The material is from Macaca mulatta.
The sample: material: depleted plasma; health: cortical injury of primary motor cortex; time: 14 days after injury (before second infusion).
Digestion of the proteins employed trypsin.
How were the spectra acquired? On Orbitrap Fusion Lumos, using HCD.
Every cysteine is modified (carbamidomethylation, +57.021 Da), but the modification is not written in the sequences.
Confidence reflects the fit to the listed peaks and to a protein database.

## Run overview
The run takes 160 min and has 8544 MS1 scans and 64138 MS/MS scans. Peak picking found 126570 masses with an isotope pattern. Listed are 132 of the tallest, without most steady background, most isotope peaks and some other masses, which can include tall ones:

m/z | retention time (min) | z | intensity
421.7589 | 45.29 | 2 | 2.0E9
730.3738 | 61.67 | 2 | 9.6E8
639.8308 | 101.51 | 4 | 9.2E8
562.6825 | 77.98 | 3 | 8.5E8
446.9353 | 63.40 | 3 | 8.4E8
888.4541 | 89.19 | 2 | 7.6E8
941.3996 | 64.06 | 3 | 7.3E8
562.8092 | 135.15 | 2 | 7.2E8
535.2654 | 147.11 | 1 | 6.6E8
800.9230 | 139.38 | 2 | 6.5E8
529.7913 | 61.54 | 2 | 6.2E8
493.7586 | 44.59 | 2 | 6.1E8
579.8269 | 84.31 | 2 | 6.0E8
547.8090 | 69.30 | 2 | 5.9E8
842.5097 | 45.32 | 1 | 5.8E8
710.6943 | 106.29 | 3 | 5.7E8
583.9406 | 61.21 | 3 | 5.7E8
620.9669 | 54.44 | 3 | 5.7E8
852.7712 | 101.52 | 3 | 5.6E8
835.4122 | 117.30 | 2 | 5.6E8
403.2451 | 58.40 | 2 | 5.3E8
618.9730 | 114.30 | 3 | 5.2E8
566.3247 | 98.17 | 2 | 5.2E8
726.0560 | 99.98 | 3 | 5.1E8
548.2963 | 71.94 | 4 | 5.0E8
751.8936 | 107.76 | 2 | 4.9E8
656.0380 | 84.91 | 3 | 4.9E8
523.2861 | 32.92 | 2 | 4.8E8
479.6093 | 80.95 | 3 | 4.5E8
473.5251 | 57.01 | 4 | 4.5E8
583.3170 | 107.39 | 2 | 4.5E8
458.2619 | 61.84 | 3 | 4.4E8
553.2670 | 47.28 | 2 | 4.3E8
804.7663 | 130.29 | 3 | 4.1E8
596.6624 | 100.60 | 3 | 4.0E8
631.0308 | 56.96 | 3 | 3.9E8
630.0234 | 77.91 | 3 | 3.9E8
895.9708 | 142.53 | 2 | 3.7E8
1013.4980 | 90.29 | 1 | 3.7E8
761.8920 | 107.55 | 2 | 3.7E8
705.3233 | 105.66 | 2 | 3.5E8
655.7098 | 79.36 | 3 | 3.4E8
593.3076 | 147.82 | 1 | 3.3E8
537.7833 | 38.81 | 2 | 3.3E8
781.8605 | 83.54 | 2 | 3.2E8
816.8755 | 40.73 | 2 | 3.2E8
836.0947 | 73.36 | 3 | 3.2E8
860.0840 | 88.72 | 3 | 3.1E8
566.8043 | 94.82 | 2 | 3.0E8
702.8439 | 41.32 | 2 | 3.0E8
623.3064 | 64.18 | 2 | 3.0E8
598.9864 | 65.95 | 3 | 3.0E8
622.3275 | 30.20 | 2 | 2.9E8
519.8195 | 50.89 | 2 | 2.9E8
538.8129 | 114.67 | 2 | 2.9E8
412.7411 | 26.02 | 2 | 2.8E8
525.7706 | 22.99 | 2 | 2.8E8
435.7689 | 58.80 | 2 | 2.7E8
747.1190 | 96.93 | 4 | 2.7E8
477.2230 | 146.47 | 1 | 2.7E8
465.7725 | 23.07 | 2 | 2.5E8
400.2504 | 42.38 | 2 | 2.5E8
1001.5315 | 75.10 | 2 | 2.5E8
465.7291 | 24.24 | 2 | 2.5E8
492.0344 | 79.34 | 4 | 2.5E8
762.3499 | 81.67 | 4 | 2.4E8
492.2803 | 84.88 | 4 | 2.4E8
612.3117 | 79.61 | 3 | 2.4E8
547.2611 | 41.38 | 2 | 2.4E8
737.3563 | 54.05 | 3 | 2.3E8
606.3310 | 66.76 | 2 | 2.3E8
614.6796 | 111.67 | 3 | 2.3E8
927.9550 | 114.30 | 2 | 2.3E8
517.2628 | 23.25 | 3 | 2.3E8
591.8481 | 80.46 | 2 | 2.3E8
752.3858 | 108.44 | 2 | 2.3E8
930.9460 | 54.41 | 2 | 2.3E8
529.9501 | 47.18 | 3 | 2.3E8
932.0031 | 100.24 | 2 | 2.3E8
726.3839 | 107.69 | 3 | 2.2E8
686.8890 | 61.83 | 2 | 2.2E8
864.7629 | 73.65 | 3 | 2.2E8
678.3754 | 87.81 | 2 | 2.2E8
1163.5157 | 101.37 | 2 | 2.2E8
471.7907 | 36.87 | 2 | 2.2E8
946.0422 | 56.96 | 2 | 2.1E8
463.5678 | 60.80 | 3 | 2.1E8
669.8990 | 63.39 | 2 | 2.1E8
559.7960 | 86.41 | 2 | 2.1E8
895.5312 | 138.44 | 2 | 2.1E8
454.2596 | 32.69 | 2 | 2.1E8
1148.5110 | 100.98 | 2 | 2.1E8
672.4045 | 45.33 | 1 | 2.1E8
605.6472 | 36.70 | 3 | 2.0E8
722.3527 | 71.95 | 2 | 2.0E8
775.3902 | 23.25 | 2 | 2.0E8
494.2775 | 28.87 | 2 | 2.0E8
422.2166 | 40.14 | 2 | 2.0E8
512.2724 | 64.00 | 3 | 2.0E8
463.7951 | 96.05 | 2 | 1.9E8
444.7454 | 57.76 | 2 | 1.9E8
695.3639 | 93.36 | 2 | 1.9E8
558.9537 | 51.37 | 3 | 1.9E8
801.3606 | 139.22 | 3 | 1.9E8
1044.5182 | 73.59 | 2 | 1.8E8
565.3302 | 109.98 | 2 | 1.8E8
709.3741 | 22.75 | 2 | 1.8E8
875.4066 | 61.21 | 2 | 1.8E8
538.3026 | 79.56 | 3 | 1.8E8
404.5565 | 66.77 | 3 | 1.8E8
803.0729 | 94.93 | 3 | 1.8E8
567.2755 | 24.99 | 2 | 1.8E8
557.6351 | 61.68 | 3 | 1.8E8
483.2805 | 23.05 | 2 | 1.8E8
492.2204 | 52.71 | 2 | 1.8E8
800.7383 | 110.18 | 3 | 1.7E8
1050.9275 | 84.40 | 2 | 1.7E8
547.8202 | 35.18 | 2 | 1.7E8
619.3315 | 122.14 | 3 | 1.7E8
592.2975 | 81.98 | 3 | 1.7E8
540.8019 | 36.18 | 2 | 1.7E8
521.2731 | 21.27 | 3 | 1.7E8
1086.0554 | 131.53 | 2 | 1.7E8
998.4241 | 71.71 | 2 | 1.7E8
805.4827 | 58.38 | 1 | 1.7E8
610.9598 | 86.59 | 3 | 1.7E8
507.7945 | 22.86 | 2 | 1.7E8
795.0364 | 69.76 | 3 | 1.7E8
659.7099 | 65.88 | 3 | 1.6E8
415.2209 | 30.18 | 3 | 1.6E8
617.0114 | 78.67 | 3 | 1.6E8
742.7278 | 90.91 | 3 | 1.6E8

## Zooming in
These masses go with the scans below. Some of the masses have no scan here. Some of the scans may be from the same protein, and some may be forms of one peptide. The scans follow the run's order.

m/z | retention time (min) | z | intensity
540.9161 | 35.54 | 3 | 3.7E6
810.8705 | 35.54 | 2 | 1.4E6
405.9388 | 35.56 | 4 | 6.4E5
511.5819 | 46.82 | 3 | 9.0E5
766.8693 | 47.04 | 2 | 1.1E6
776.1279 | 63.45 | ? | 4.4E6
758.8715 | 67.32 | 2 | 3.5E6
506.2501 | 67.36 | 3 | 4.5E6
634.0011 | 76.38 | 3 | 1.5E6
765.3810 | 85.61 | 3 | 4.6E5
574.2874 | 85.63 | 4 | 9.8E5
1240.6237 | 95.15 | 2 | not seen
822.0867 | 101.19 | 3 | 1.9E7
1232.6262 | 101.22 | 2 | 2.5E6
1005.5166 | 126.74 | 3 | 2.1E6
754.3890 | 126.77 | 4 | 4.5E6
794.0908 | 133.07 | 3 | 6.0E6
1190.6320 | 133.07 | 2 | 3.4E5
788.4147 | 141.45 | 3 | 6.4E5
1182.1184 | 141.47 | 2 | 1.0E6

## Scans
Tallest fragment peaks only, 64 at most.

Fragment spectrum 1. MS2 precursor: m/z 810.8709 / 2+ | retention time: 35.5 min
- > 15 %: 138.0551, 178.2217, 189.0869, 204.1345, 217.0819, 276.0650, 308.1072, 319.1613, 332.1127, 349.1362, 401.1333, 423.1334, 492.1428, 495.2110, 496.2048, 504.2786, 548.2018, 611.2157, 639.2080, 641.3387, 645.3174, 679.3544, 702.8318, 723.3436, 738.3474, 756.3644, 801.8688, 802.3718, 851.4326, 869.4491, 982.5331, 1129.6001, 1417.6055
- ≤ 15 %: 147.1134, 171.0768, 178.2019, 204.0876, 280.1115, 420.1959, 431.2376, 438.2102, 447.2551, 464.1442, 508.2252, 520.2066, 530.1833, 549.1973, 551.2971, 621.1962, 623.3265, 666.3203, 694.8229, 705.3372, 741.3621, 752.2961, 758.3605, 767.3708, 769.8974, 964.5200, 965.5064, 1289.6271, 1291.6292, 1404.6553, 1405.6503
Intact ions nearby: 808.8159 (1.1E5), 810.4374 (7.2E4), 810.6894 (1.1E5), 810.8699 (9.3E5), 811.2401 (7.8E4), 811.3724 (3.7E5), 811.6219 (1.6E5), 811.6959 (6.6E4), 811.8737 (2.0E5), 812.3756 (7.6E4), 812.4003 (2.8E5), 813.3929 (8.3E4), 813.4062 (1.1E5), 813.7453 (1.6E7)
Suggested sequence: SEDCFILDHGKDGK (prob. 99%)
Explained peaks: y1 at 147.1134, y2 at 204.1345, y3 at 319.1613, y4 at 447.2551, y5 at 504.2786, y6 at 641.3387, y7 at 756.3644, y8 at 869.4491, y9 at 982.5331, y10 at 1129.6001, y11 at 1289.6271, y11^2 at 645.3174, y12 at 1404.6553, y12^2 at 702.8318, b2 at 217.0819, b3 at 332.1127, b4 at 492.1428, b5 at 639.2080, b6 at 752.2961, b12 at 1417.6055, y6-H2O at 623.3265, y7-H2O at 738.3474, y8-H2O at 851.4326, y9-H2O at 964.5200, y9-NH3 at 965.5064, b5-H2O at 621.1962, a2 at 189.0869, a4 at 464.1442, a5 at 611.2157, precursor-H2O^2 at 801.8688, internal-DC at 276.0650, internal-CF-CO at 280.1115, internal-CF at 308.1072, internal-DCF at 423.1334, internal-DHGK at 438.2102, precursor-H2O^2+i at 802.3718, y12+i at 1405.6503

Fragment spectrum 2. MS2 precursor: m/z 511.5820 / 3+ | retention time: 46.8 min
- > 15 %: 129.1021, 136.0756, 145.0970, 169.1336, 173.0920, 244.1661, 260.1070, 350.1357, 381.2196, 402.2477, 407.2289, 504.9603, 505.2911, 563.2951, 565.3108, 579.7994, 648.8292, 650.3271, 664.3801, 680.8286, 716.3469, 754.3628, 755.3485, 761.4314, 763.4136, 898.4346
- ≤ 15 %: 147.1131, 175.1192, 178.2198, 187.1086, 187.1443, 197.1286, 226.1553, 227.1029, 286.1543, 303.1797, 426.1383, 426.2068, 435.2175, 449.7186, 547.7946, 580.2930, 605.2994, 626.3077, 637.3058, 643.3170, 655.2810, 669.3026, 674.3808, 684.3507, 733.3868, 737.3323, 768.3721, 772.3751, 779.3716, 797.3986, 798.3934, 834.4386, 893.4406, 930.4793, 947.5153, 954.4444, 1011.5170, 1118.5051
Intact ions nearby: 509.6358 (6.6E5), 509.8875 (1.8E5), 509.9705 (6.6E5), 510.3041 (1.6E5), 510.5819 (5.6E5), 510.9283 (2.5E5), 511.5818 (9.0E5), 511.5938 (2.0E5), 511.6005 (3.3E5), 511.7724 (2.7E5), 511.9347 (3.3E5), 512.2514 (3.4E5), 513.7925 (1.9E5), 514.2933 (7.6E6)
Suggested sequence: TASDFITKM(ox)DYPK (prob. 99%)
Explained peaks: y1 at 147.1131, y2 at 244.1661, y3 at 407.2289, y5 at 669.3026, y6 at 797.3986, y7 at 898.4346, y7^2 at 449.7186, y8 at 1011.5170, y9^2 at 579.7994, y10^2 at 637.3058, y11^2 at 680.8286, y12^2 at 716.3469, b2 at 173.0920, y1-H2O at 129.1021, y2-H2O at 226.1553, y6-CH4SO at 733.3868, y6-H2O at 779.3716, y7-CH4SO at 834.4386, y8-CH4SO at 947.5153, y9-CH4SO^2 at 547.7946, y11-CH4SO^2 at 648.8292, y12-CH4SO^2 at 684.3507, a2 at 145.0970, internal-SDF at 350.1357, Imm-Y at 136.0756

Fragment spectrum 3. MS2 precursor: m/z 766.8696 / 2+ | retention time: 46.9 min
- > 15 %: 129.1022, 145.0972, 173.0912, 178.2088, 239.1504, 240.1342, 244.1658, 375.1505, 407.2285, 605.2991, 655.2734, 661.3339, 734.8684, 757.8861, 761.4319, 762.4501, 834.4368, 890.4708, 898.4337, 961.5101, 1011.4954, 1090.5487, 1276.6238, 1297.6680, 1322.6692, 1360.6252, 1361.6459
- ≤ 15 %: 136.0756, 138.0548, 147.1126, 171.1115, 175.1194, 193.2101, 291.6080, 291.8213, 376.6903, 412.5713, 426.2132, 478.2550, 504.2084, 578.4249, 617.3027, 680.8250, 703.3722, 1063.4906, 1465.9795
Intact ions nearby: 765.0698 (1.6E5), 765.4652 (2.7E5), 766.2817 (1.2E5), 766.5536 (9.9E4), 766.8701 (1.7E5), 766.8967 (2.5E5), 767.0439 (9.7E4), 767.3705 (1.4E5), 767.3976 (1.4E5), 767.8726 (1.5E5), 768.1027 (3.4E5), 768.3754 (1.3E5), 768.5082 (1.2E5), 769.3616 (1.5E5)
The same neutral mass as scan 2, at another charge and at about the same time. The peaks in common include that scan's b2, y1, y2, y3, y7 and y11^2.
Suggested sequence: TASDFITKM(ox)DYPK (prob. 99%)
Explained peaks: y1 at 147.1126, y2 at 244.1658, y3 at 407.2285, y7 at 898.4337, y11^2 at 680.8250, b2 at 173.0912, b4 at 375.1505, y1-H2O at 129.1022, y7-CH4SO at 834.4368, b5-H2O at 504.2084, a2 at 145.0972, precursor-CH4SO^2 at 734.8684, Imm-Y at 136.0756

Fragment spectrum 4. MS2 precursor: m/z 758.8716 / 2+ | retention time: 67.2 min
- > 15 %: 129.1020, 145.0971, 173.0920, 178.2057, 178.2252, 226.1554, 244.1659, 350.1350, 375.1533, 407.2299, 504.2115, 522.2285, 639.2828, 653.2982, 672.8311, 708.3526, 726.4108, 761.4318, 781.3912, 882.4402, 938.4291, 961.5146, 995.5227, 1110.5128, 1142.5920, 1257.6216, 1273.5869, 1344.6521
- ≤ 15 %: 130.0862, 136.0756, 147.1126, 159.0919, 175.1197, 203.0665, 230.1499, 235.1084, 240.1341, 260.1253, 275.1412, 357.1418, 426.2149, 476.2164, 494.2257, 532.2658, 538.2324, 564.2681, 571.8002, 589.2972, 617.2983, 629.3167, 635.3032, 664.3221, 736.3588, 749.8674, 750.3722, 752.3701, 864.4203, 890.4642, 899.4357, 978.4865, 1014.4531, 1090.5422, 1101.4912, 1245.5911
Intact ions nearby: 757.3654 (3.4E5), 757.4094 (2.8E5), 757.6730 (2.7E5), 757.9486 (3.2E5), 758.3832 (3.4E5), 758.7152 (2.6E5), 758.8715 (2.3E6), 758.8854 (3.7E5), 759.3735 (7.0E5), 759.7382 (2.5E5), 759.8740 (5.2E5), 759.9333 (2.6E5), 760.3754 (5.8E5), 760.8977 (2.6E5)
Against scan 2, this peptide measures about 16.00 Da lighter. The peaks in common include scan 2's b2, y1, y2 and y3. Moved by the same mass, divided by the ion's charge: that scan's y5 to 653.2982, y6 to 781.3912, y7 to 882.4402, y8 to 995.5227, y9^2 to 571.8002.
Suggested sequence: TASDFITKMDYPK (prob. 99%)
Explained peaks: y1 at 147.1126, y2 at 244.1659, y3 at 407.2299, y5 at 653.2982, y6 at 781.3912, y7 at 882.4402, y8 at 995.5227, y9 at 1142.5920, y9^2 at 571.8002, y10 at 1257.6216, y10^2 at 629.3167, y11 at 1344.6521, y11^2 at 672.8311, y12^2 at 708.3526, b2 at 173.0920, b3 at 260.1253, b4 at 375.1533, b5 at 522.2285, b6 at 635.3032, b7 at 736.3588, b10 at 1110.5128, b11 at 1273.5869, y1-H2O at 129.1020, y1-NH3 at 130.0862, y2-H2O at 226.1554, y7-H2O at 864.4203, y8-NH3 at 978.4865, y11-NH3^2 at 664.3221, b4-H2O at 357.1418, b5-H2O at 504.2115, b6-H2O at 617.2983, a2 at 145.0971, a5 at 494.2257, a11 at 1245.5911, precursor-H2O^2 at 749.8674, internal-SD at 203.0665, internal-TK at 230.1499, internal-SDF at 350.1350, internal-TKMD at 476.2164, internal-KMDY at 538.2324, Imm-Y at 136.0756, precursor-H2O^2+i at 750.3722

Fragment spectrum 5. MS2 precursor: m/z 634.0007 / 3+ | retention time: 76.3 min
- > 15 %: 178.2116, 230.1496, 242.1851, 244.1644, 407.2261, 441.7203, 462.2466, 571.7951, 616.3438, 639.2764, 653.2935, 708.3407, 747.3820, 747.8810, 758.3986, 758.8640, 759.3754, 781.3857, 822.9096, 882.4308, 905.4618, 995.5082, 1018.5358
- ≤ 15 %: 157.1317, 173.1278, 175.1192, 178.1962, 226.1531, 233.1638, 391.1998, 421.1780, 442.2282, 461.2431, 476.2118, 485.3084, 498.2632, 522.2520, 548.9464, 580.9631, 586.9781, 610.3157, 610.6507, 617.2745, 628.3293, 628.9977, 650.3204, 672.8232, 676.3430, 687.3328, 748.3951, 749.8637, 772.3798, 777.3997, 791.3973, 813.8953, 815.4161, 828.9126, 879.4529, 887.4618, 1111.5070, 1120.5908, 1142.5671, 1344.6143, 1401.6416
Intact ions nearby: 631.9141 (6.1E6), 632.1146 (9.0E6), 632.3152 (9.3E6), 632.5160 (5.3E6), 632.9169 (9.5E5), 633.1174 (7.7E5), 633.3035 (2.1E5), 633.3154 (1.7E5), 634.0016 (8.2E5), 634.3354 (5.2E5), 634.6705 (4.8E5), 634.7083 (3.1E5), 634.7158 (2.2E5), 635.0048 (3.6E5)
Relative to scan 4, this peptide measures about 383.25 Da heavier. Recurring here: scan 4's y3, y5, y6, y7, y8, y9^2, y11^2 and y12^2. Shifted by that mass: that scan's b4 to 758.3986 (b8 here), b5 to 905.4618 (b9 here).
Suggested sequence: AALKTASDFITKMDYPK (prob. 99%)
Explained peaks: y2 at 244.1644, y3 at 407.2261, y4 at 522.2520, y5 at 653.2935, y6 at 781.3857, y6^2 at 391.1998, y7 at 882.4308, y7^2 at 441.7203, y8 at 995.5082, y8^2 at 498.2632, y9^2 at 571.7951, y11^2 at 672.8232, y12^2 at 708.3407, y13^2 at 758.8640, y14^2 at 822.9096, y14^3 at 548.9464, y15^2 at 879.4529, y16^3 at 610.3157, b5 at 485.3084, b8 at 758.3986, b9 at 905.4618, b14^2 at 747.3820, b15^2 at 828.9126, y2-H2O at 226.1531, y13-H2O^2 at 749.8637, b9-H2O at 887.4618, internal-KT at 230.1496, internal-LK at 242.1851, internal-TKMD at 476.2118, y16^3+i at 610.6507, b14^2+i at 747.8810

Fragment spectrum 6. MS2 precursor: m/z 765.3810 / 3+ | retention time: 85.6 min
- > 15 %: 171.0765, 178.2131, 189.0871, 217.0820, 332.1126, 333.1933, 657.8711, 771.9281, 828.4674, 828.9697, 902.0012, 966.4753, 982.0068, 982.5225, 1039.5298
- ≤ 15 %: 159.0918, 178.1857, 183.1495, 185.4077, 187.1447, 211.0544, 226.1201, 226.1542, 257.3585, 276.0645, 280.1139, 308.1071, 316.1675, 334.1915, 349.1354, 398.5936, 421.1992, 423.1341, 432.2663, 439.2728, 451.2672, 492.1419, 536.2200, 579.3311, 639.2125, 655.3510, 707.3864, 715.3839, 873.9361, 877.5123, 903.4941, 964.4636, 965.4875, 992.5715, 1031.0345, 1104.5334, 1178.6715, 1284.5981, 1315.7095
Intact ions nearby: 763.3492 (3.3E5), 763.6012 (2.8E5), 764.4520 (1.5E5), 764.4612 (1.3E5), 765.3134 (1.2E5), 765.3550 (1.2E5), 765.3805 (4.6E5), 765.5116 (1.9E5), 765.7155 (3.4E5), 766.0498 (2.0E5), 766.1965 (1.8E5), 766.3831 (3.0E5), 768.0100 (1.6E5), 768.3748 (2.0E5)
Relative to scan 1, the neutral mass is about 673.39 Da heavier. The peaks in common include scan 1's b2, b3, b4 and b5. Moved by the same mass, divided by the ion's charge: that scan's y2 to 877.5123 (y7 here), y3 to 992.5715 (y8 here), y11^2 to 982.0068 (y16^2 here), y12^2 to 1039.5298 (y17^2 here).
Suggested sequence: SEDCFILDHGKDGKIFVWK (prob. 99%)
Explained peaks: y2 at 333.1933, y3 at 432.2663, y4 at 579.3311, y7 at 877.5123, y7^2 at 439.2728, y8 at 992.5715, y11^2 at 657.8711, y12^2 at 715.3839, y13^2 at 771.9281, y14^2 at 828.4674, y15^2 at 902.0012, y16^2 at 982.0068, y17^2 at 1039.5298, b2 at 217.0820, b3 at 332.1126, b4 at 492.1419, b5 at 639.2125, y2-NH3 at 316.1675, y17-NH3^2 at 1031.0345, a2 at 189.0871, internal-DC at 276.0645, internal-CF-CO at 280.1139, internal-CF at 308.1071, internal-DCF at 423.1341, internal-DCFI at 536.2200, Imm-W at 159.0918, y14^2+i at 828.9697

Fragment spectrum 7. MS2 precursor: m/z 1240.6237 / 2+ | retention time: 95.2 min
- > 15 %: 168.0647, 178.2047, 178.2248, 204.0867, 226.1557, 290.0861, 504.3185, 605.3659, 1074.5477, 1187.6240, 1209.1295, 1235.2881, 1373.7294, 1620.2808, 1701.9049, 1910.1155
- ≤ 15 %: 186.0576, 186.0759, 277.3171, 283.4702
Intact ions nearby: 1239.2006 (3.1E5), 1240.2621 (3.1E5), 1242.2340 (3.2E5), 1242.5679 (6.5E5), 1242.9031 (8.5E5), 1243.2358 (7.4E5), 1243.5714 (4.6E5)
Suggested sequence: M(ox)DYPKQTQVSVLPEGGETPLFK (prob. 90%)
Explained peaks: y4 at 504.3185, y5 at 605.3659, y10 at 1074.5477, y11 at 1187.6240, y13 at 1373.7294, y16 at 1701.9049, internal-PK at 226.1557

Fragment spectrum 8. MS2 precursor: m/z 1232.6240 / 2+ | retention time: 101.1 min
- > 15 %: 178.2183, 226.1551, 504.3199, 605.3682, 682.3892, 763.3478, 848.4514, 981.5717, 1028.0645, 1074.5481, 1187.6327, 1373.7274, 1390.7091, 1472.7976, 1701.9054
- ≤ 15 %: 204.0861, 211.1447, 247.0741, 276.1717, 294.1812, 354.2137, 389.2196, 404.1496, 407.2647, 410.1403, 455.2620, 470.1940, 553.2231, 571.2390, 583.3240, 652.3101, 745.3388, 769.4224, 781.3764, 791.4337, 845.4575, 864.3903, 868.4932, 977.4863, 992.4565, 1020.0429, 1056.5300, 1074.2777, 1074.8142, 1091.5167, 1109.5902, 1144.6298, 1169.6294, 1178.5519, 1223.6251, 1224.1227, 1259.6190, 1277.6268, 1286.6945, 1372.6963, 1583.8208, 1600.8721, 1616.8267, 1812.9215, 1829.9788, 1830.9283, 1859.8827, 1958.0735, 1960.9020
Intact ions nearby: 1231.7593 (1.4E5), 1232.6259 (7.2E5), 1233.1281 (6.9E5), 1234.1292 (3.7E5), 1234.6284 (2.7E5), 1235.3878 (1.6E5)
Against scan 7, the neutral mass is about 16.00 Da lighter. Shared peaks include scan 7's y4, y5, y10, y11, y13 and y16.
Suggested sequence: MDYPKQTQVSVLPEGGETPLFK (prob. 99%)
Explained peaks: y2 at 294.1812, y3 at 407.2647, y4 at 504.3199, y5 at 605.3682, y7 at 791.4337, y8 at 848.4514, y9 at 977.4863, y10 at 1074.5481, y11 at 1187.6327, y12 at 1286.6945, y13 at 1373.7274, y14 at 1472.7976, y15 at 1600.8721, y16 at 1701.9054, y17 at 1829.9788, y18 at 1958.0735, y19^2 at 1028.0645, y20^2 at 1109.5902, b2 at 247.0741, b3 at 410.1403, b6 at 763.3478, b7 at 864.3903, b8 at 992.4565, b9 at 1091.5167, b10 at 1178.5519, b11 at 1277.6268, b12 at 1390.7091, b14 at 1616.8267, b17 at 1859.8827, b18 at 1960.9020, y2-H2O at 276.1717, y10-H2O at 1056.5300, y11-H2O at 1169.6294, y15-NH3 at 1583.8208, y17-NH3 at 1812.9215, b6-H2O at 745.3388, b11-H2O at 1259.6190, b12-H2O at 1372.6963, precursor-H2O^2 at 1223.6251, precursor-NH3^2 at 1224.1227, internal-LP at 211.1447, internal-PK at 226.1551, internal-PKQ at 354.2137, internal-YPK at 389.2196, internal-PKQT at 455.2620, internal-PEGGET at 571.2390, internal-PKQTQ at 583.3240, internal-PKQTQV at 682.3892

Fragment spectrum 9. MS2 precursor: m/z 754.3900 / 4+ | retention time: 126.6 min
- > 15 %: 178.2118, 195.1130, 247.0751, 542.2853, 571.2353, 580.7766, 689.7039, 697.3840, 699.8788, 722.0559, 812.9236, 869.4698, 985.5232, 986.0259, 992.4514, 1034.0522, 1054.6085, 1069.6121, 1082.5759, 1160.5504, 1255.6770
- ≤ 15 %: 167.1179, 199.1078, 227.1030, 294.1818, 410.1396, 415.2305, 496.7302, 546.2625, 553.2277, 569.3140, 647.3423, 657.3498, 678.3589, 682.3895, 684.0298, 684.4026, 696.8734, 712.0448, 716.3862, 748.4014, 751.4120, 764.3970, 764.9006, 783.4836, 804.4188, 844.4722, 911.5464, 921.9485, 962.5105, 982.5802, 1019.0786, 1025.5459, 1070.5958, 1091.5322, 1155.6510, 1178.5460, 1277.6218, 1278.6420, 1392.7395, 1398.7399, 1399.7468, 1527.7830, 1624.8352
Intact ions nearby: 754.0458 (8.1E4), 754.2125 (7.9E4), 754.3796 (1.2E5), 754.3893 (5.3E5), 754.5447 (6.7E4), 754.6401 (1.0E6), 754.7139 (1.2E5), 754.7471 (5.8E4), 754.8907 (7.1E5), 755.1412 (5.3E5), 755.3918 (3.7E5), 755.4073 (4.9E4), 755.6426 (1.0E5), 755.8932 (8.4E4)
Compared with scan 8, this peptide measures about 550.30 Da heavier. Shared peaks include scan 8's b2, b3, b8, b9, b10, b11 and y2. Moved by the same mass: that scan's y4 to 1054.6085 (y8 here), y5 to 1155.6510 (y9 here), y8 to 1398.7399 (y12 here), y9 to 1527.7830 (y13 here), y10 to 1624.8352 (y14 here).
Suggested sequence: MDYPKQTQVSVLPEGGETPLFKQFFK (prob. 99%)
Explained peaks: y2 at 294.1818, y4 at 569.3140, y6 at 844.4722, y8 at 1054.6085, y9 at 1155.6510, y12 at 1398.7399, y12^2 at 699.8788, y13 at 1527.7830, y13^2 at 764.3970, y14 at 1624.8352, y14^2 at 812.9236, y14^3 at 542.2853, y15^2 at 869.4698, y17^2 at 962.5105, y20^3 at 751.4120, b2 at 247.0751, b3 at 410.1396, b8 at 992.4514, b8^2 at 496.7302, b9 at 1091.5322, b9^2 at 546.2625, b10 at 1178.5460, b11 at 1277.6218, y14-NH3^2 at 804.4188, b10-H2O at 1160.5504, b10-H2O^2 at 580.7766, b17-NH3^2 at 921.9485, b23-H2O^2 at 1278.6420, internal-TP at 199.1078, internal-PE at 227.1030, internal-PEGGET at 571.2353, internal-PKQTQV at 682.3895, y13^2+i at 764.9006, y12+i at 1399.7468

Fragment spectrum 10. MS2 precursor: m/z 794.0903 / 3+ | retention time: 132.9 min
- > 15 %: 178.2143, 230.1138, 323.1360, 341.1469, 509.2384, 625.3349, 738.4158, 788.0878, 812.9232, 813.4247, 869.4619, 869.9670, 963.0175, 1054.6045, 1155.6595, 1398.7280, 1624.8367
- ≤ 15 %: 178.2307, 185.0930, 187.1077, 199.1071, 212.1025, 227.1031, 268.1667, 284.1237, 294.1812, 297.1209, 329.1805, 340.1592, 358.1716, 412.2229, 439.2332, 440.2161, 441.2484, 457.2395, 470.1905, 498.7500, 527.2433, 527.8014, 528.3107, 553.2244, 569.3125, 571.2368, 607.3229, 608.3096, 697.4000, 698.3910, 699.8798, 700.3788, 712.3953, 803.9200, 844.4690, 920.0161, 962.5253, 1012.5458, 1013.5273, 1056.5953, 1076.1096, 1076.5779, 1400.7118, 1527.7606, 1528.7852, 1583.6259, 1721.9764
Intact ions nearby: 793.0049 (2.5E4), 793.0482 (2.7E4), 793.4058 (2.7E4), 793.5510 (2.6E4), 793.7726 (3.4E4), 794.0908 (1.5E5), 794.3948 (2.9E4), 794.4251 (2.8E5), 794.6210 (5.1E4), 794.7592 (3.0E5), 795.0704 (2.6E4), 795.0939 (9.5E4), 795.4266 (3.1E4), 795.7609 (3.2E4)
Compared with scan 9, this peptide measures about 634.28 Da lighter. Recurring here: that scan's y9, y12, y12^2, y13, y14, y14^2, y15^2 and y17^2. Shifted by that mass: scan 9's b8 to 358.1716 (b3 here), b9 to 457.2395 (b4 here).
Suggested sequence: QTQVSVLPEGGETPLFKQFFK (prob. 99%)
Explained peaks: y2 at 294.1812, y3 at 441.2484, y4 at 569.3125, y5 at 697.4000, y6 at 844.4690, y8 at 1054.6045, y8^2 at 527.8014, y9 at 1155.6595, y12 at 1398.7280, y12^2 at 699.8798, y13 at 1527.7606, y14 at 1624.8367, y14^2 at 812.9232, y15^2 at 869.4619, y17^2 at 962.5253, b2 at 230.1138, b3 at 358.1716, b4 at 457.2395, y14-H2O^2 at 803.9200, b2-H2O at 212.1025, b3-H2O at 340.1592, b3-NH3 at 341.1469, b4-H2O at 439.2332, b4-NH3 at 440.2161, b5-NH3 at 527.2433, b6-H2O at 625.3349, b7-H2O at 738.4158, precursor-H2O^3 at 788.0878, internal-VS at 187.1077, internal-TP at 199.1071, internal-PE at 227.1031, internal-PEG at 284.1237, internal-TQV at 329.1805, internal-PEGGE at 470.1905, internal-PEGGET at 571.2368, y12^2+i at 700.3788, y14^2+i at 813.4247, y15^2+i at 869.9670

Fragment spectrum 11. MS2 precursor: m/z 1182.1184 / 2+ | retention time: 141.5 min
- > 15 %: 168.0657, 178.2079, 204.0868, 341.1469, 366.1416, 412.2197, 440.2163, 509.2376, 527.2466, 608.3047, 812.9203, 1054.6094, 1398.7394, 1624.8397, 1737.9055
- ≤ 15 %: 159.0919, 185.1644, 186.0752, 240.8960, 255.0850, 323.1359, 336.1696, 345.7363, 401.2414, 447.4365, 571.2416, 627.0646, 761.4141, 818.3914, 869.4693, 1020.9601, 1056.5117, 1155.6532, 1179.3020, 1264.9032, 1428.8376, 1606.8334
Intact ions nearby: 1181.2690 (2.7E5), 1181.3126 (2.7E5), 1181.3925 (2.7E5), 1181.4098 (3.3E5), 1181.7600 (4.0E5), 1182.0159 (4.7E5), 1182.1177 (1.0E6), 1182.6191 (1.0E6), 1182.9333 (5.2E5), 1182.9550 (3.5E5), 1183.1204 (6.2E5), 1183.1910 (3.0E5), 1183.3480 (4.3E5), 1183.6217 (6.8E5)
Against scan 10, this peptide measures about 17.03 Da lighter. Recurring here: scan 10's y8, y9, y12, y14, y14^2 and y15^2. Shifted by that mass: scan 10's b3 to 341.1469, b4 to 440.2163.
Suggested sequence: (pyro)-QTQVSVLPEGGETPLFKQFFK (prob. 90%)
Explained peaks: y8 at 1054.6094, y9 at 1155.6532, y12 at 1398.7394, y14 at 1624.8397, y14^2 at 812.9203, y15 at 1737.9055, y15^2 at 869.4693, b3 at 341.1469, b4 at 440.2163, b5 at 527.2466, y14-H2O at 1606.8334, b3-H2O at 323.1359, b5-H2O at 509.2376, b6-H2O at 608.3047, a4 at 412.2197

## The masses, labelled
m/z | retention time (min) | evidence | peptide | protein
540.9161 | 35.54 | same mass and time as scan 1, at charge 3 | SEDCFILDHGKDGK | GSN
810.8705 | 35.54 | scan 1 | SEDCFILDHGKDGK | GSN
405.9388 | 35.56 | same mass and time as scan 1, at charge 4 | SEDCFILDHGKDGK | GSN
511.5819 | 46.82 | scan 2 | TASDFITKM(ox)DYPK | GSN
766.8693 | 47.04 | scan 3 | TASDFITKM(ox)DYPK | GSN
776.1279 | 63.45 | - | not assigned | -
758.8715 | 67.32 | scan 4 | TASDFITKMDYPK | GSN
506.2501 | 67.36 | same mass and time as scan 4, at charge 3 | TASDFITKMDYPK | GSN
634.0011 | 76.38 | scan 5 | AALKTASDFITKMDYPK | GSN
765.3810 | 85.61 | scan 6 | SEDCFILDHGKDGKIFVWK | GSN
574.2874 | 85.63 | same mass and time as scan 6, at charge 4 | SEDCFILDHGKDGKIFVWK | GSN
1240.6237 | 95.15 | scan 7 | M(ox)DYPKQTQVSVLPEGGETPLFK | GSN
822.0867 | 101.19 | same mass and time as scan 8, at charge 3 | MDYPKQTQVSVLPEGGETPLFK | GSN
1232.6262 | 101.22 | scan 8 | MDYPKQTQVSVLPEGGETPLFK | GSN
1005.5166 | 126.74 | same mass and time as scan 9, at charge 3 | MDYPKQTQVSVLPEGGETPLFKQFFK | GSN
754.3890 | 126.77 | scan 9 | MDYPKQTQVSVLPEGGETPLFKQFFK | GSN
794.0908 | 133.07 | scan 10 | QTQVSVLPEGGETPLFKQFFK | GSN
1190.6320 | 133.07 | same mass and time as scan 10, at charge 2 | QTQVSVLPEGGETPLFKQFFK | GSN
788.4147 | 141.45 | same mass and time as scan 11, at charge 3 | (pyro)-QTQVSVLPEGGETPLFKQFFK | GSN
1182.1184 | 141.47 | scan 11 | (pyro)-QTQVSVLPEGGETPLFKQFFK | GSN

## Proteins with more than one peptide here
- Scans 1, 2, 3, 4, 5, 6, 7, 8, 9, 10 and 11: 7 peptides of Gelsolin (GSN, F7HP21). These scans cover residues 355-373 and 384-421 of its 809 residues.